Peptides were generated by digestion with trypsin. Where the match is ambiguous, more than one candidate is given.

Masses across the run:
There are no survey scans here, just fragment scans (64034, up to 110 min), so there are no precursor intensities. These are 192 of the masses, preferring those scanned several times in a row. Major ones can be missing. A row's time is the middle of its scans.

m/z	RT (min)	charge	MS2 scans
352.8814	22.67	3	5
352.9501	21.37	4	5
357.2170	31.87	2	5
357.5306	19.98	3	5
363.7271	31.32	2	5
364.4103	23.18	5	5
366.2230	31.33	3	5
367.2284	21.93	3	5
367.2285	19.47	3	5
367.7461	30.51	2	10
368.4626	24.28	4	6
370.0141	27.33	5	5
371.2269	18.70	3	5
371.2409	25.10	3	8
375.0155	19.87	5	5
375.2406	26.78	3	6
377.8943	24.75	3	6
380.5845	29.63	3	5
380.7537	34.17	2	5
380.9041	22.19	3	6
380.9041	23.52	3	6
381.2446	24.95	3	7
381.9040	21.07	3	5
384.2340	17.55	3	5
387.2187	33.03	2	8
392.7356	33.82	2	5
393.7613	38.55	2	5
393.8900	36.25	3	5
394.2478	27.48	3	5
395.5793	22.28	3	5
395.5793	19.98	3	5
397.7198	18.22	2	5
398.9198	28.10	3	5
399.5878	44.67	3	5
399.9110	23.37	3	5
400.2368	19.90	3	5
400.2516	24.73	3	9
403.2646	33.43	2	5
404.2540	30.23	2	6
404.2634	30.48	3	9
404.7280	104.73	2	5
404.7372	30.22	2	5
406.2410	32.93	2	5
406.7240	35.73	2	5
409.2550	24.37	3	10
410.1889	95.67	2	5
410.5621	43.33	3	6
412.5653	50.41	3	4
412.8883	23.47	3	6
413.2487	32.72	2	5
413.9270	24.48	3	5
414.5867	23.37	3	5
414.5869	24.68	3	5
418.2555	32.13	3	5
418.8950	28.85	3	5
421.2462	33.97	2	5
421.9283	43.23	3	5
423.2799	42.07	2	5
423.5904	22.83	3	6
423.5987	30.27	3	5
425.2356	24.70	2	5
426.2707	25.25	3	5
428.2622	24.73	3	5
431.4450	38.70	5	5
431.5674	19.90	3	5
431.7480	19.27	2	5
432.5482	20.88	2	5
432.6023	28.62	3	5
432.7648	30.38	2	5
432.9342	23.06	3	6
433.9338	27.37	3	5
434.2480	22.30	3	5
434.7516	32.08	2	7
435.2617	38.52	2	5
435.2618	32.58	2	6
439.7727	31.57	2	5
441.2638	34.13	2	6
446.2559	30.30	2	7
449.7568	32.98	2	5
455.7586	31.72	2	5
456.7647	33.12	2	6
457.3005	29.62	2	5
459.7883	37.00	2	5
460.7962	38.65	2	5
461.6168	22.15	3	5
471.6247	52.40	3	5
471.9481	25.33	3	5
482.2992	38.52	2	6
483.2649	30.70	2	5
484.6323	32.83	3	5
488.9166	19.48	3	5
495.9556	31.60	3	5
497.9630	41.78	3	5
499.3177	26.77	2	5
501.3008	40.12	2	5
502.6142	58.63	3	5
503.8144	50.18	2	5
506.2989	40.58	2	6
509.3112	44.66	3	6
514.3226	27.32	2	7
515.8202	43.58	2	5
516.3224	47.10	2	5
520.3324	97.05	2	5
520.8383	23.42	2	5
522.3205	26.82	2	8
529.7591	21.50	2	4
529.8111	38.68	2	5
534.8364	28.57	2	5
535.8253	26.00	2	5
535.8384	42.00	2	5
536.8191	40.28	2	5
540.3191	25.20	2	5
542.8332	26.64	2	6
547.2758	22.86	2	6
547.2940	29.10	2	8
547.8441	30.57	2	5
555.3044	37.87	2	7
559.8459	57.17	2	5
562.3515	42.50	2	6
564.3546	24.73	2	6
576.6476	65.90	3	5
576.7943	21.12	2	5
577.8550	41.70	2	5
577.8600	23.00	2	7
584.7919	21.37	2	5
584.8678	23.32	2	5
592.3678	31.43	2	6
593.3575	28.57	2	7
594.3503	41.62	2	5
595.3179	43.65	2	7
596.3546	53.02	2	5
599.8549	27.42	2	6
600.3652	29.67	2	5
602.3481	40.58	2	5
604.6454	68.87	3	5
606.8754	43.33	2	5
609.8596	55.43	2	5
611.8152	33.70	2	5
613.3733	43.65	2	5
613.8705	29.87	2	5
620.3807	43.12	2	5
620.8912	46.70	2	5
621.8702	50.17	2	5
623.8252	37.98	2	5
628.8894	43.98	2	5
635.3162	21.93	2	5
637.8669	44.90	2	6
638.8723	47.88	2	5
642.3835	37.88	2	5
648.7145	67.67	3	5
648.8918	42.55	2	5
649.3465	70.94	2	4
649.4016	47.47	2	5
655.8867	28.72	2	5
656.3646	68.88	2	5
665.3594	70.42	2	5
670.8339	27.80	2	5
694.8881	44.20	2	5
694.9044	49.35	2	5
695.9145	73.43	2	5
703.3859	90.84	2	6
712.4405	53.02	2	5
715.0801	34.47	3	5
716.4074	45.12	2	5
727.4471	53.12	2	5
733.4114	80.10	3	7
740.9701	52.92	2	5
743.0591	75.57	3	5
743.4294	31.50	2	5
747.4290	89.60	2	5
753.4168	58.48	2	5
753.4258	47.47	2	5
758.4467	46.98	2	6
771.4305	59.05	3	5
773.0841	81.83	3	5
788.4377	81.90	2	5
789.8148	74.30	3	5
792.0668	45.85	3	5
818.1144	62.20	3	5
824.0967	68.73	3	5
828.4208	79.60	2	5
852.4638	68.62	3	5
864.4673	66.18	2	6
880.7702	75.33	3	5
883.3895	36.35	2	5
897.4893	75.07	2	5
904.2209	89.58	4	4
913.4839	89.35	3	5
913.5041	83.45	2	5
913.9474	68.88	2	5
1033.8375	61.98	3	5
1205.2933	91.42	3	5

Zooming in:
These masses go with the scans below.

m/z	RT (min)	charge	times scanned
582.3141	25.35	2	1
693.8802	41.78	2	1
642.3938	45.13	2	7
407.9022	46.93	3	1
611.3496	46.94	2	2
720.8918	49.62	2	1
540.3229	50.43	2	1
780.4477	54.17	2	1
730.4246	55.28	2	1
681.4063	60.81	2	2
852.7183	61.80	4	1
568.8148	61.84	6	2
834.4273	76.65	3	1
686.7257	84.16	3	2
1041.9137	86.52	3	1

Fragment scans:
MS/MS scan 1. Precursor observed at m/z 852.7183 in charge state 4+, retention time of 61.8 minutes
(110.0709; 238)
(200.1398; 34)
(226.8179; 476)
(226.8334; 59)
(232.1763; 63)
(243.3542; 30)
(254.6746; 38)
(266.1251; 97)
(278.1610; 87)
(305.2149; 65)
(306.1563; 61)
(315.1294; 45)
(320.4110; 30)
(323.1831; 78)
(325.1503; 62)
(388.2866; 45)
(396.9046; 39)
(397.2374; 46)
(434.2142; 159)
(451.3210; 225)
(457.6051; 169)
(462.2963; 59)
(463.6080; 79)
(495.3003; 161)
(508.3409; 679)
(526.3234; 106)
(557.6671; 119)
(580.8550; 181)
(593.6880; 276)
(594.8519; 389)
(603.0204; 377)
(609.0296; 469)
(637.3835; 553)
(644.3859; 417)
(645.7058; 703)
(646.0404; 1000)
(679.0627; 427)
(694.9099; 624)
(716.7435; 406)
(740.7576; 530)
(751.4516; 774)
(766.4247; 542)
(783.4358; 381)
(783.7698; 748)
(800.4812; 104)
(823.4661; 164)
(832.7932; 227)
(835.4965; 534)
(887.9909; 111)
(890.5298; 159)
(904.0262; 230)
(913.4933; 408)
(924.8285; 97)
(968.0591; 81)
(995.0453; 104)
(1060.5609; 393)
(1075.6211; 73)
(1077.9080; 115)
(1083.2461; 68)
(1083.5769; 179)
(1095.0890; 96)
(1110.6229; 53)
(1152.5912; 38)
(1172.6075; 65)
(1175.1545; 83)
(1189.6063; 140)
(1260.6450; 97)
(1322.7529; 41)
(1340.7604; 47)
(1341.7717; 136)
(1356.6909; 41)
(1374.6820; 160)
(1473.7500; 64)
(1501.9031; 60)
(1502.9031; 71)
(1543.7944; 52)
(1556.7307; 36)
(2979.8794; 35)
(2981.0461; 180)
Fragment ions: 110.0709 is imm. H | 254.6746 is y2++ | 266.1251 is internal QH | 305.2149 is whole tag | 306.1563 is internal PAH | 315.1294 is internal NAE | 396.9046 is b5+++ | 397.2374 is b5+++ isotope | 434.2142 is internal PAHQ | 451.3210 is y1 | 462.2963 is b3++ | 463.6080 is b7+++ | 508.3409 is y2 | 526.3234 is b4++ | 594.8519 is b5++ | 603.0204 is b11+++ | 637.3835 is y3 | 644.3859 is b6++ | 645.7058 is b12+++ | 646.0404 is b12+++ isotope | 694.9099 is b7++ | 716.7435 is b14+++ | 751.4516 is b8++ | 766.4247 is y4 | 783.4358 is b16+++ | 783.7698 is b16+++ isotope | 835.4965 is b10++ | 904.0262 is b11++ | 913.4933 is y5 | 968.0591 is b12++ | 1060.5609 is y6 | 1189.6063 is y7 | 1260.6450 is y8 | 1374.6820 is y9 | 1473.7500 is y10 | 1501.9031 is b8 | 1502.9031 is b8 isotope
Top hit: [+304.2071]-GK[+304.2071]EQHVTIPAHQVNAEFFEEGK[+304.2071]
Est. probability: 99%
Competing matches: none

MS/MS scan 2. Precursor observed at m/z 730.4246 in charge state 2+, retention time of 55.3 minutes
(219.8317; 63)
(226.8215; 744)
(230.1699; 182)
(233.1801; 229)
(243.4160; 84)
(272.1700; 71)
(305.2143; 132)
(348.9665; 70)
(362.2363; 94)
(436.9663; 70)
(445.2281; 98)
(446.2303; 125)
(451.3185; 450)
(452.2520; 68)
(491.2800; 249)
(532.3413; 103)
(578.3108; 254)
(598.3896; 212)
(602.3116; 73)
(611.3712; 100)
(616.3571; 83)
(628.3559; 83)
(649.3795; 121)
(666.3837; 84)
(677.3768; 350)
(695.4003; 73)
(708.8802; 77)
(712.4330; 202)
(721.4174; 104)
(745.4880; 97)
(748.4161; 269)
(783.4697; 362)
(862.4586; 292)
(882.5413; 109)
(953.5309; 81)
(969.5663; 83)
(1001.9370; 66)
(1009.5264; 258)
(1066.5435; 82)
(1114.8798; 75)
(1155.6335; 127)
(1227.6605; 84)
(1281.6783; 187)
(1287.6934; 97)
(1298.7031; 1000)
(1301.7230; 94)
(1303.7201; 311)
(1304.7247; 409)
Fragment ions: 305.2143 is whole tag | 362.2363 is b1 | 451.3185 is y1 | 491.2800 is b2 | 578.3108 is b3 | 598.3896 is y2 | 649.3795 is a4 | 677.3768 is b4 | 695.4003 is y3-NH3 | 712.4330 is y3 | 721.4174 is p-H2O++ | 748.4161 is b5 | 783.4697 is y4 | 862.4586 is b6 | 882.5413 is y5 | 969.5663 is y6 | 1009.5264 is b7
Top hit: [+304.2071]-GESVANFK[+304.2071]
Est. probability: 99%
Competing matches: none

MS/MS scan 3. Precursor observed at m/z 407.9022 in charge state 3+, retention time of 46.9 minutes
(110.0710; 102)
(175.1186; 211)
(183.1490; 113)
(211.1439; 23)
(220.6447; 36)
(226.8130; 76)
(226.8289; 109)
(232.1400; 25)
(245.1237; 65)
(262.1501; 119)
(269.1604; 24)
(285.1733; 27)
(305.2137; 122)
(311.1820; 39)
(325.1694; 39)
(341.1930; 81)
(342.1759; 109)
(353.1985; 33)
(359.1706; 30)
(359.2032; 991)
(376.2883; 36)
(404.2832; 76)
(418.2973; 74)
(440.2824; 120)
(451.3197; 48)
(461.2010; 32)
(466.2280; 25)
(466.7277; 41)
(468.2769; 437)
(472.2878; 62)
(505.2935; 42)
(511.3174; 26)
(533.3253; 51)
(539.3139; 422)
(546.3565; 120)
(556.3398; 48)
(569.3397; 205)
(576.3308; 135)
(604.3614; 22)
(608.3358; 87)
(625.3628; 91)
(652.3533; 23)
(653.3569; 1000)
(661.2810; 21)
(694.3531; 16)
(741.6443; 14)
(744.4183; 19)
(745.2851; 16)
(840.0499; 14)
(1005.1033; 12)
Fragment ions: 175.1186 is y1 | 183.1490 is internal PI-CO | 211.1439 is internal PI | 245.1237 is y2-NH3 | 262.1501 is y2 | 285.1733 is y5++ | 305.2137 is whole tag | 341.1930 is y3-H2O | 342.1759 is y3-NH3 | 359.2032 is y3 | 440.2824 is a1 | 468.2769 is b1 | 472.2878 is y4 | 511.3174 is a2 | 539.3139 is b2 | 569.3397 is y5 | 625.3628 is a3 | 653.3569 is b3
Top hit: [+304.2071]-YANPIPSR
Est. probability: 99%
Competing matches: none

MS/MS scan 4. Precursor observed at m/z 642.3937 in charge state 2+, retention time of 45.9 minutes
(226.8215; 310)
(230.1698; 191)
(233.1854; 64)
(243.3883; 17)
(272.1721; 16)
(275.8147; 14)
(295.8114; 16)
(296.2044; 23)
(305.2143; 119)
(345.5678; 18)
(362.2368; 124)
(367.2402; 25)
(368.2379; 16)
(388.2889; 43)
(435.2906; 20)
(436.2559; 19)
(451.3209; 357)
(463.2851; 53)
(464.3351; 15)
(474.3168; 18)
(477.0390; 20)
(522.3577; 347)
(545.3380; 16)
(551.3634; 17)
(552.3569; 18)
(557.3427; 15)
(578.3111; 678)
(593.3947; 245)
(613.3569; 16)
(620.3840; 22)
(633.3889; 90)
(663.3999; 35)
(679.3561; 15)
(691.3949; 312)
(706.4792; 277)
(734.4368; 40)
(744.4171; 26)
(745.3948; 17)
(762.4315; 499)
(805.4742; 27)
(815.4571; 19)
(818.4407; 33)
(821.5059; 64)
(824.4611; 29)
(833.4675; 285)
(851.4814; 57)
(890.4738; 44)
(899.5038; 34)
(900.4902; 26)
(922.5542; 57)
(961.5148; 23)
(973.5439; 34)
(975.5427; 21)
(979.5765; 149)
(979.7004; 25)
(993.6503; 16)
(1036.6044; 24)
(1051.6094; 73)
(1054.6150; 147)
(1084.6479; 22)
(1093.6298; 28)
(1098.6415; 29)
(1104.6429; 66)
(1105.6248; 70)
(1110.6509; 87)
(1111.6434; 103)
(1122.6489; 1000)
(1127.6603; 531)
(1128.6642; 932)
Fragment ions: 305.2143 is whole tag | 362.2368 is b1 | 435.2906 is a2 | 451.3209 is y1 | 463.2851 is b2 | 522.3577 is y2 | 578.3111 is b3 | 593.3947 is y3 | 633.3889 is p-H2O++ | 663.3999 is a4 | 691.3949 is b4 | 706.4792 is y4 | 734.4368 is a5 | 744.4171 is b5-H2O | 762.4315 is b5 | 805.4742 is a6 | 815.4571 is b6-H2O | 821.5059 is y5 | 833.4675 is b6 | 922.5542 is y6
Top hit: [+304.2071]-GTDLAAK[+304.2071]
Est. probability: 99%
Competing matches: none

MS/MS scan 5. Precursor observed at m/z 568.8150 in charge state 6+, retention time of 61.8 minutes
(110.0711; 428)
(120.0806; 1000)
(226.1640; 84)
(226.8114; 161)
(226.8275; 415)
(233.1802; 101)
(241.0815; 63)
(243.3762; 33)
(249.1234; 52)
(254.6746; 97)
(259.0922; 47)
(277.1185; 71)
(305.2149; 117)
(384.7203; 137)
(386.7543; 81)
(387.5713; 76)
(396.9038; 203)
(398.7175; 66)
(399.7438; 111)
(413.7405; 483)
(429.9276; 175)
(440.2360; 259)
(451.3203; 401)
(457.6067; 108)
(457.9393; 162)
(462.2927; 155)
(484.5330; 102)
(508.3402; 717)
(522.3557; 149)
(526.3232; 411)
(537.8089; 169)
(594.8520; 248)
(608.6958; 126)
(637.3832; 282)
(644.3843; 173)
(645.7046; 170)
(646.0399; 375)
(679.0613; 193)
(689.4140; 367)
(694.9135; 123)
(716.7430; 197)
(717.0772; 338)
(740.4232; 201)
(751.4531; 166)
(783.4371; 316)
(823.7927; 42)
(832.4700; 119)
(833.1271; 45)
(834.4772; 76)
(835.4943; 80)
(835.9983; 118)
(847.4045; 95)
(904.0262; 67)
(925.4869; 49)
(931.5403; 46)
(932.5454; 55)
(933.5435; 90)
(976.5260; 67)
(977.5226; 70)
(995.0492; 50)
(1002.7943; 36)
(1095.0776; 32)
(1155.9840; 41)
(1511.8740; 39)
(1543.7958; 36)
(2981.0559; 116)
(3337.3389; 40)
Same neutral mass as scan 1, at another charge and at about the same time. Recurring here: scan 1's b11++, b12+++, b14+++, b16+++, y1, y2, y2++ and y3.
Fragment ions: 110.0711 is imm. H | 120.0806 is imm. F | 226.1640 is y1++ | 241.0815 is internal EE-H2O | 249.1234 is internal EF-CO | 254.6746 is y2++ | 259.0922 is internal EE | 277.1185 is internal EF | 305.2149 is whole tag | 396.9038 is b5+++ | 429.9276 is b6+++ | 451.3203 is y1 | 462.2927 is b3++ | 508.3402 is y2 | 526.3232 is b4++ | 594.8520 is b5++ | 637.3832 is y3 | 644.3843 is b6++ | 645.7046 is b12+++ | 646.0399 is b12+++ isotope | 694.9135 is b7++ | 716.7430 is b14+++ | 717.0772 is b14+++ isotope | 740.4232 is b15+++ | 751.4531 is b8++ | 783.4371 is b16+++ | 835.4943 is b10++ | 835.9983 is b10++ isotope | 904.0262 is b11++
Top hit: [+304.2071]-GK[+304.2071]EQHVTIPAHQVNAEFFEEGK[+304.2071]
Est. probability: 99%
Competing matches: none

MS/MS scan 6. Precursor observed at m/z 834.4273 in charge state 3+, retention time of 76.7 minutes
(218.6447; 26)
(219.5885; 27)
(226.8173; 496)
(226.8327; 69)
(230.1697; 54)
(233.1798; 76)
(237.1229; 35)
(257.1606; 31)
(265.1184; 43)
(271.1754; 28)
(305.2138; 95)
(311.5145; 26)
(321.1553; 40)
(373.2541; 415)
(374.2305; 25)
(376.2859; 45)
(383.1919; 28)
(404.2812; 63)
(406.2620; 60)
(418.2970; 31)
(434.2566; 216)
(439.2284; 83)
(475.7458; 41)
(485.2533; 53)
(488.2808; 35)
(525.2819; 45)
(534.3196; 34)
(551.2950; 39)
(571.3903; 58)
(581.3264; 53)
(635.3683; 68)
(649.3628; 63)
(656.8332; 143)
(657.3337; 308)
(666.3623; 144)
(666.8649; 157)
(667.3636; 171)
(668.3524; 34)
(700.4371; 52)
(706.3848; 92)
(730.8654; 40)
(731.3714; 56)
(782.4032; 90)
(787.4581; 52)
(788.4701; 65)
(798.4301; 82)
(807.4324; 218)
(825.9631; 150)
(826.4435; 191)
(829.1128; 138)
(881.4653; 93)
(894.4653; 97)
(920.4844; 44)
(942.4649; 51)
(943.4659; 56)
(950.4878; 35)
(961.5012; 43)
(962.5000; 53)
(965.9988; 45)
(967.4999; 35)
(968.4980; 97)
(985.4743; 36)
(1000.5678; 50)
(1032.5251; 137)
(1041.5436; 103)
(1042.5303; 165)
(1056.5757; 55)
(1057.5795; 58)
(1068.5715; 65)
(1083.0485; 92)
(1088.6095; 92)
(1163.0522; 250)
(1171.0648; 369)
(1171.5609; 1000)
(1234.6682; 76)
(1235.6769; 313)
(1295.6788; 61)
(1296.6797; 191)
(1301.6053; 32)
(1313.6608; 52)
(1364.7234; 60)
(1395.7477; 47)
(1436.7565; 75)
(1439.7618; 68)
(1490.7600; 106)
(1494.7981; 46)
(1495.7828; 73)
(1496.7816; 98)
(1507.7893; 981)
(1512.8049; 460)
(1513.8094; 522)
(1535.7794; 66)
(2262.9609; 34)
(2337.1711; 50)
Fragment ions: 305.2138 is whole tag | 321.1553 is y2-NH3 | 406.2620 is b1 | 439.2284 is y3 | 534.3196 is b3 | 635.3683 is b4 | 656.8332 is y10++ | 730.8654 is b10++ | 731.3714 is b10++ isotope | 798.4301 is b5 | 942.4649 is y7 | 943.4659 is y7 isotope | 961.5012 is b6 | 967.4999 is b14++ | 1041.5436 is y8 | 1056.5757 is b7-H2O | 1057.5795 is b7-H2O isotope
Top hit: [+304.2071]-TAGTYYLDRDVINFETYR
Est. probability: 90%
Competing matches: none
Looks chimeric with: [+304.2071]-EFSNVSVIDVVR/2 at m/z 834.47, with 373.2541 is y3 | 488.2808 is y4 | 581.3264 is b2 | 668.3524 is b3 | 700.4371 is y6 | 782.4032 is b4 | 881.4653 is b5 | 968.4980 is b6 | 1234.6682 is y11 | 1295.6788 is b9

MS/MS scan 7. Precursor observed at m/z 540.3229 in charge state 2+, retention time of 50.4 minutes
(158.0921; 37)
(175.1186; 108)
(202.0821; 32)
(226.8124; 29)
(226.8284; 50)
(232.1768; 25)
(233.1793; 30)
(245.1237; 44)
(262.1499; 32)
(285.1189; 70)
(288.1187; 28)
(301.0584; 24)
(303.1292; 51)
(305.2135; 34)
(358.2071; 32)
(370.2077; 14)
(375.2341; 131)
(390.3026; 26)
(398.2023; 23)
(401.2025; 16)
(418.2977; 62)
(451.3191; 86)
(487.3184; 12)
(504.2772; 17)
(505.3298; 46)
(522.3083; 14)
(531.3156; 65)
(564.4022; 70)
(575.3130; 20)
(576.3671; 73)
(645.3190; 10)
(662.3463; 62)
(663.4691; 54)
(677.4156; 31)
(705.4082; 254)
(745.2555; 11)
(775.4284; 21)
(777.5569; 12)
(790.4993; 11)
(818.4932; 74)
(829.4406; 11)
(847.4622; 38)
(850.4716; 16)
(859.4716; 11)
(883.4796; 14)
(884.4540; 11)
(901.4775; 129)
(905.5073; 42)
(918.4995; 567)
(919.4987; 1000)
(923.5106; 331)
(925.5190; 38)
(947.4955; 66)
Fragment ions: 158.0921 is y1-NH3 | 175.1186 is y1 | 245.1237 is y2-NH3 | 262.1499 is y2 | 288.1187 is internal SAE | 305.2135 is whole tag | 358.2071 is y3-NH3 | 375.2341 is y3 | 390.3026 is a1 | 401.2025 is internal SAEL | 418.2977 is b1 | 487.3184 is b2-H2O | 504.2772 is y4 | 505.3298 is b2 | 531.3156 is p-H2O++ | 575.3130 is y5 | 576.3671 is b3 | 645.3190 is y6-NH3 | 662.3463 is y6 | 677.4156 is a4 | 705.4082 is b4 | 790.4993 is a5 | 818.4932 is b5
Top hit: [+304.2071]-LSAELSR
Est. probability: 99%
Competing matches: none

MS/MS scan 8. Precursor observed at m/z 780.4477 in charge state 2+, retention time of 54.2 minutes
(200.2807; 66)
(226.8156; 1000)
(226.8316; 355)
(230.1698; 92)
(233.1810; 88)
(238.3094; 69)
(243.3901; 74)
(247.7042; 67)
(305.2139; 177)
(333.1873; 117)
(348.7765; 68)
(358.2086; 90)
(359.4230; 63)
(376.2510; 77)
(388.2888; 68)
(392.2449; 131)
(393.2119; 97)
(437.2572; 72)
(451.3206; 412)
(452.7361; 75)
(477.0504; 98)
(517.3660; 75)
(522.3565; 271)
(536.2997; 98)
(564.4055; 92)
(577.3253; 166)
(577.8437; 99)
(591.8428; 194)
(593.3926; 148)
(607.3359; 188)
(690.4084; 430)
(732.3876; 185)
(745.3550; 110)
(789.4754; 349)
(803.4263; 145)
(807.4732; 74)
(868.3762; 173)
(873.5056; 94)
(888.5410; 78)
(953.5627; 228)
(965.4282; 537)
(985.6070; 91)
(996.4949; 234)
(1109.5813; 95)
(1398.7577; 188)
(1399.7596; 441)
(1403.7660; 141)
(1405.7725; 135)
Fragment ions: 305.2139 is whole tag | 392.2449 is b1 | 451.3206 is y1 | 536.2997 is b3 | 564.4055 is y2 | 607.3359 is b4 | 953.5627 is y5 | 996.4949 is b7 | 1109.5813 is b8
Top hit: [+304.2071]-SGSAPYEIK[+304.2071]
Est. probability: 98%
Competing matches: none
Looks chimeric with: [+304.2071]-YYTATSSGQLPSGSSPYDR/3 at m/z 781.05, with 732.3876 is b3 | 803.4263 is b4 | 868.3762 is y8 | 965.4282 is y9

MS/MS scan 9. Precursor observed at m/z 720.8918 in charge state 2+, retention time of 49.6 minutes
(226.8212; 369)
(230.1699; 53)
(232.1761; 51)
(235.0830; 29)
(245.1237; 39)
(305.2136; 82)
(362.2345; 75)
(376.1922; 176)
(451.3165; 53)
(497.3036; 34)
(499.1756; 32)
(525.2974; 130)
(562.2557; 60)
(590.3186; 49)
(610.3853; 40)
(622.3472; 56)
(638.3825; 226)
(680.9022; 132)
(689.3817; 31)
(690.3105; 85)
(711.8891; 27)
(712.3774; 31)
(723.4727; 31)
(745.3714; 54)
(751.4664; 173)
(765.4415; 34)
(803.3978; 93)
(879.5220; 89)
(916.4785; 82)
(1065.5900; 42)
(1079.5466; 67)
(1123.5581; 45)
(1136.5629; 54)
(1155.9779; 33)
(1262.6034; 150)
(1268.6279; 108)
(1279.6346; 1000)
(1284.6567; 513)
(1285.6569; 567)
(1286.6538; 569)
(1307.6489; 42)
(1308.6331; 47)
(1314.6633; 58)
Fragment ions: 245.1237 is y2-NH3 | 305.2136 is whole tag | 362.2345 is b1 | 376.1922 is y3 | 497.3036 is a2 | 525.2974 is b2 | 562.2557 is y5 | 610.3853 is a3 | 638.3825 is b3 | 690.3105 is y6 | 711.8891 is p-H2O++ | 712.3774 is p-NH3++ | 723.4727 is a4 | 751.4664 is b4 | 803.3978 is y7 | 879.5220 is b5 | 916.4785 is y8 | 1065.5900 is b7 | 1079.5466 is y9
Top hit: [+304.2071]-GYLIQGENSR
Est. probability: 99%
Competing matches: none

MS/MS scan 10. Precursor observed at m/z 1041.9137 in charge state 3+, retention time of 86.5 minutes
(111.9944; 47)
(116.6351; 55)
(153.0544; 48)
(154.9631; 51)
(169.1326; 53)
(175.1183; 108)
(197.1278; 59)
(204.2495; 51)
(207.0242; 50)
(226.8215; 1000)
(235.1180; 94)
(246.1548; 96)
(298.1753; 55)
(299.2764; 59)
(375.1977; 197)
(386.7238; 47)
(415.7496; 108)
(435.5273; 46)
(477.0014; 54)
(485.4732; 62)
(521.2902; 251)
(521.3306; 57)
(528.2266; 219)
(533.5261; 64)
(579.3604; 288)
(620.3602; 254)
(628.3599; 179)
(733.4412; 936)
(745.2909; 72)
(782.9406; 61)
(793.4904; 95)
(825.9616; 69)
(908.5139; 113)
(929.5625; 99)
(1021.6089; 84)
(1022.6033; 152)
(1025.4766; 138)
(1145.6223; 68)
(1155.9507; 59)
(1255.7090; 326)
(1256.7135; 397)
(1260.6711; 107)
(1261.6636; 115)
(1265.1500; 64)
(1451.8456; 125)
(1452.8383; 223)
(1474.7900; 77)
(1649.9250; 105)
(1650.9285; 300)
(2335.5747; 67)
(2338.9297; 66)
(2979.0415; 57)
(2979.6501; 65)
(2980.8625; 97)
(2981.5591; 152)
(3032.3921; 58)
Fragment ions: 169.1326 is internal PV-CO | 175.1183 is y1 | 197.1278 is internal PV | 235.1180 is internal PH | 298.1753 is internal PVT | 521.2902 is b2 | 528.2266 is internal PVTDD | 579.3604 is y5 | 620.3602 is b3 | 628.3599 is y11++ | 733.4412 is b4 | 793.4904 is y7 | 908.5139 is y8 | 929.5625 is b6 | 1021.6089 is y9 | 1145.6223 is b8 | 1255.7090 is y11 | 1256.7135 is y11 isotope | 1260.6711 is b9 | 1261.6636 is b9 isotope | 1451.8456 is y13 | 1474.7900 is b11 | 1649.9250 is y15
Top hit: [+304.2071]-TDVLPVTDDLTPTPVPHLDLTPPPIR
Est. probability: 99%
Competing matches: none

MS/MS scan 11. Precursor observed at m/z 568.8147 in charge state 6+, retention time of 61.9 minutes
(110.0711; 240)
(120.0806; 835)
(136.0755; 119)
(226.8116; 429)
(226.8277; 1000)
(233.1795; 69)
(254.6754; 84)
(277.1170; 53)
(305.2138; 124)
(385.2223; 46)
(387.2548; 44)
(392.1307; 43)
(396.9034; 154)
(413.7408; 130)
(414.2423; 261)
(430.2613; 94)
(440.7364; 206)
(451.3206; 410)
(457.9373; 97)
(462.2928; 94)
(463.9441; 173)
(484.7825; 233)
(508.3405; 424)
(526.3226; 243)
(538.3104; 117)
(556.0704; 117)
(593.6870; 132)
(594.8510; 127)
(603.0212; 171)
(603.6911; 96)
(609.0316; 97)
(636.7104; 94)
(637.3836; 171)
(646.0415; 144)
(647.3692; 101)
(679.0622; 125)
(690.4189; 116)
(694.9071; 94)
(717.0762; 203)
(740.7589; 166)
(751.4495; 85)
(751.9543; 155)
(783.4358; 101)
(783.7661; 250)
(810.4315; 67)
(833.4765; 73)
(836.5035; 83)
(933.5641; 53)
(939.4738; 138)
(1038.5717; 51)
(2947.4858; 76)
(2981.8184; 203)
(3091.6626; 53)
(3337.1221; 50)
The same neutral mass as scan 1, at another charge and at about the same time. Shared peaks include scan 1's b7++, b8++, b11+++, b16+++, y1, y2, y2++ and y3.
Fragment ions: 110.0711 is imm. H | 120.0806 is imm. F | 254.6754 is y2++ | 305.2138 is whole tag | 396.9034 is b5+++ | 451.3206 is y1 | 462.2928 is b3++ | 508.3405 is y2 | 526.3226 is b4++ | 594.8510 is b5++ | 603.0212 is b11+++ | 637.3836 is y3 | 694.9071 is b7++ | 751.4495 is b8++ | 783.4358 is b16+++ | 783.7661 is b16+++ isotope
Top hit: [+304.2071]-GK[+304.2071]EQHVTIPAHQVNAEFFEEGK[+304.2071]
Est. probability: 90%
Competing matches: none

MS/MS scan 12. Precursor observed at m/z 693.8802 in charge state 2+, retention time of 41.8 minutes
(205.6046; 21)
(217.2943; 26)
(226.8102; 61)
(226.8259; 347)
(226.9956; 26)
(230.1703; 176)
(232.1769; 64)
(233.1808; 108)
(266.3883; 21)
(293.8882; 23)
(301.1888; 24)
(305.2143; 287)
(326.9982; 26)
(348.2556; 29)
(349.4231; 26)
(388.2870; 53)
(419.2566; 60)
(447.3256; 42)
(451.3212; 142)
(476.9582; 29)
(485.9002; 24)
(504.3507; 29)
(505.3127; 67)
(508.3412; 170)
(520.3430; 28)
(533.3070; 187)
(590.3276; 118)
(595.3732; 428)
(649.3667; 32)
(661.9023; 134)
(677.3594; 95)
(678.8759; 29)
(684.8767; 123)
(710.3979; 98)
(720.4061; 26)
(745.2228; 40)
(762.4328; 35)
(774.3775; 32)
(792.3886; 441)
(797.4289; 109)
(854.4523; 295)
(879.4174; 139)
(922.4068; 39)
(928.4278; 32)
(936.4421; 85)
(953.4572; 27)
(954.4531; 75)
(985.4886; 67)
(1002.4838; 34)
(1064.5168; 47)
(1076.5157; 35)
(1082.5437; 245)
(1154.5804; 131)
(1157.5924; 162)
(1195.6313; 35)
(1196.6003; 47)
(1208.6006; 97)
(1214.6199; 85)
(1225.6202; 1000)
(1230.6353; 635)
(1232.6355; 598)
Fragment ions: 305.2143 is whole tag | 451.3212 is y1 | 505.3127 is a2 | 508.3412 is y2 | 533.3070 is b2 | 590.3276 is b3 | 595.3732 is y3 | 649.3667 is a4 | 677.3594 is b4 | 684.8767 is p-H2O++ | 710.3979 is y4 | 774.3775 is b5-H2O | 792.3886 is b5 | 797.4289 is y5 | 854.4523 is y6 | 879.4174 is b6 | 936.4421 is b7 | 985.4886 is y7
Top hit: [+304.2071]-PMGSDSGK[+304.2071]
Est. probability: 99%
Competing matches: none

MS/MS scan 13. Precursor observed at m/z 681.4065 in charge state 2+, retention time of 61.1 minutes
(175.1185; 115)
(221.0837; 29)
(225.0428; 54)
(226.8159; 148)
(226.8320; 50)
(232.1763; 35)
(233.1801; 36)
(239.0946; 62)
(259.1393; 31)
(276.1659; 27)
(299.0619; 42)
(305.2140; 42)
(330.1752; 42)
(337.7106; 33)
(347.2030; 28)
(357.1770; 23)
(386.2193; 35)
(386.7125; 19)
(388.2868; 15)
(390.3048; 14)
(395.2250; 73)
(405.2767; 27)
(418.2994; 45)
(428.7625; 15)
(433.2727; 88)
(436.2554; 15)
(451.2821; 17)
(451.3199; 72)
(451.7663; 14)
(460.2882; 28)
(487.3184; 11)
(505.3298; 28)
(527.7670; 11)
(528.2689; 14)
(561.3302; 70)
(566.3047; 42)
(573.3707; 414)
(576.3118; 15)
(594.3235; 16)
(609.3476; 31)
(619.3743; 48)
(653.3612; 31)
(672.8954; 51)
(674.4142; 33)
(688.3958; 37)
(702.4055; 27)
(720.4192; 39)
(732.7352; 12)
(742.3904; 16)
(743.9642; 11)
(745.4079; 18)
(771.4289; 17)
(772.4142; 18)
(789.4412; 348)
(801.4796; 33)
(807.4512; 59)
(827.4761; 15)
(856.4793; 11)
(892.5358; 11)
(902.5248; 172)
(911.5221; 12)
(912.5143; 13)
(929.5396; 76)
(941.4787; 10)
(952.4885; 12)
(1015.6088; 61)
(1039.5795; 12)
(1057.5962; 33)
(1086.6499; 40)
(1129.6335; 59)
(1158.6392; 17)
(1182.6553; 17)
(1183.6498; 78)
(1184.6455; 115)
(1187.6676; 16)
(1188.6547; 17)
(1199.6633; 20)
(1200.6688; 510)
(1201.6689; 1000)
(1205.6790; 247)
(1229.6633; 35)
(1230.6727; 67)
Fragment ions: 175.1185 is y1 | 259.1393 is y2-NH3 | 276.1659 is y2 | 305.2140 is whole tag | 330.1752 is y3-NH3 | 347.2030 is y3 | 357.1770 is internal QLD | 405.2767 is a1 | 433.2727 is b1 | 460.2882 is y4 | 561.3302 is b2 | 573.3707 is y5 | 672.8954 is p-NH3++ | 674.4142 is b3 | 688.3958 is y6 | 771.4289 is b4-H2O | 772.4142 is b4-NH3 | 789.4412 is b4 | 801.4796 is y7 | 902.5248 is b5 | 911.5221 is y8-H2O | 912.5143 is y8-NH3 | 929.5396 is y8 | 1015.6088 is b6 | 1086.6499 is b7
Top hit: [+304.2071]-QQLDLIATR
Est. probability: 99%
Competing matches: none

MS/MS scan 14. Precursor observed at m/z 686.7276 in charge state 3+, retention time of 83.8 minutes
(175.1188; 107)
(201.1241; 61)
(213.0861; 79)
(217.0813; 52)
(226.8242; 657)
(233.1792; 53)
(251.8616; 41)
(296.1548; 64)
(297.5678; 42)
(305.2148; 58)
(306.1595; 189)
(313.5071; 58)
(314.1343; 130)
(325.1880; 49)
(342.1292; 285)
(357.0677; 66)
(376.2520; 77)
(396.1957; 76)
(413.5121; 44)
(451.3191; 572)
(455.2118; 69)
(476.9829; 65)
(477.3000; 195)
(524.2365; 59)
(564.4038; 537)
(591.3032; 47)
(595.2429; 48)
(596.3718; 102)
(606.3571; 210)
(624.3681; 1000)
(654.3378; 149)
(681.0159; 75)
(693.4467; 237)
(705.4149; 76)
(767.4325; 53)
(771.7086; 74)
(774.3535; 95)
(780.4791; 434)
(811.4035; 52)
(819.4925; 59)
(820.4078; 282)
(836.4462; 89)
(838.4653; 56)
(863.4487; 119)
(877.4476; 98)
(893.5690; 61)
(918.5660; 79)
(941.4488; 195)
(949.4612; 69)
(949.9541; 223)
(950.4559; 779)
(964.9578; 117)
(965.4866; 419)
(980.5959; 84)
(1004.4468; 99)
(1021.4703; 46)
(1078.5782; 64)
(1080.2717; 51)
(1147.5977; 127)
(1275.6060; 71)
Fragment ions: 201.1241 is internal LS | 213.0861 is internal PN[+0.9840] | 217.0813 is internal SE | 305.2148 is whole tag | 342.1292 is internal PN[+0.9840]E | 376.2520 is b1 | 451.3191 is y1 | 455.2118 is internal PN[+0.9840]EL | 477.3000 is b2 | 564.4038 is y2 | 596.3718 is a3 | 606.3571 is b3-H2O | 624.3681 is b3 | 693.4467 is y3 | 780.4791 is y4 | 836.4462 is b5 | 893.5690 is y5 | 965.4866 is b6 | 980.5959 is y6 | 1078.5782 is b7 | 1147.5977 is b8-H2O
Top hit: [+304.2071]-ATFPN[+0.9840]ELSLSELK[+304.2071]
Est. probability: 95%
Competing matches: none

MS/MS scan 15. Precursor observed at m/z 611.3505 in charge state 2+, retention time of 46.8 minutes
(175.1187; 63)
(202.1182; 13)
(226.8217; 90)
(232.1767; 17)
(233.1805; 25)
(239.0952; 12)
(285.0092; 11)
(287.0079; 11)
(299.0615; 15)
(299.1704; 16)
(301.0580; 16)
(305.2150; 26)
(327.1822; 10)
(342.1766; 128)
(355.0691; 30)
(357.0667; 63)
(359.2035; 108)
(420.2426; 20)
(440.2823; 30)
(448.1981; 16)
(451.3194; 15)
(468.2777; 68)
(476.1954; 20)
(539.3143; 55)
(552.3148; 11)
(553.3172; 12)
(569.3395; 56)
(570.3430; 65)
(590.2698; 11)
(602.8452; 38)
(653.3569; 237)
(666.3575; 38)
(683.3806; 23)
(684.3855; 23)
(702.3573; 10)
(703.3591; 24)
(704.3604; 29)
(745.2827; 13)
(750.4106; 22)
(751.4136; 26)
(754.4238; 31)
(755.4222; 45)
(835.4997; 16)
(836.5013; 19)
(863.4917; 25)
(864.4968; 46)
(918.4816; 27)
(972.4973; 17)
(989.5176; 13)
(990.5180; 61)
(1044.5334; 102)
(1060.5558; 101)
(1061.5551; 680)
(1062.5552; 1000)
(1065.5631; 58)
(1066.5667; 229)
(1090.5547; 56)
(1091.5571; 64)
Same neutral mass as scan 3, in a different charge state and at about the same time. The peaks in common include that scan's b1, b2, b3, y1, y3 and y5.
Fragment ions: 175.1187 is y1 | 305.2150 is whole tag | 342.1766 is y3-NH3 | 359.2035 is y3 | 440.2823 is a1 | 468.2777 is b1 | 539.3143 is b2 | 552.3148 is y5-NH3 | 569.3395 is y5 | 653.3569 is b3 | 666.3575 is y6-NH3 | 683.3806 is y6 | 750.4106 is b4 | 754.4238 is y7 | 835.4997 is a5 | 863.4917 is b5
Top hit: [+304.2071]-YANPIPSR
Est. probability: 99%
Competing matches: none

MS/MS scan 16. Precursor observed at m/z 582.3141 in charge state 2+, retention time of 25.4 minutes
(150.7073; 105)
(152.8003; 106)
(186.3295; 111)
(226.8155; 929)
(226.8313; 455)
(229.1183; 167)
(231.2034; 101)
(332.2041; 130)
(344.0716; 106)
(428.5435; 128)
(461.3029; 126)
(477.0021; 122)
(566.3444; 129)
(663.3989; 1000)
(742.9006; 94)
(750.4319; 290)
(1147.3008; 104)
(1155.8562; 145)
Fragment ions: no ion series assigned
Top hit: unassigned

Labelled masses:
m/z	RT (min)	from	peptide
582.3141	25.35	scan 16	unknown
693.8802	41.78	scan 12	[+304.2071]-PMGSDSGK[+304.2071]
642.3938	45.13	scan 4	[+304.2071]-GTDLAAK[+304.2071]
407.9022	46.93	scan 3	[+304.2071]-YANPIPSR
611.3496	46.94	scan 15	[+304.2071]-YANPIPSR
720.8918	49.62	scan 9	[+304.2071]-GYLIQGENSR
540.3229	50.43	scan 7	[+304.2071]-LSAELSR
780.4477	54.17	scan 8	[+304.2071]-SGSAPYEIK[+304.2071]
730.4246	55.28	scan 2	[+304.2071]-GESVANFK[+304.2071]
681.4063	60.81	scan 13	[+304.2071]-QQLDLIATR
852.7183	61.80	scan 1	[+304.2071]-GK[+304.2071]EQHVTIPAHQVNAEFFEEGK[+304.2071]
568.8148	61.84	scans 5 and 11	[+304.2071]-GK[+304.2071]EQHVTIPAHQVNAEFFEEGK[+304.2071]
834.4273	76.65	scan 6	[+304.2071]-TAGTYYLDRDVINFETYR
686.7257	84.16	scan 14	[+304.2071]-ATFPN[+0.9840]ELSLSELK[+304.2071]
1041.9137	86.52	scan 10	[+304.2071]-TDVLPVTDDLTPTPVPHLDLTPPPIR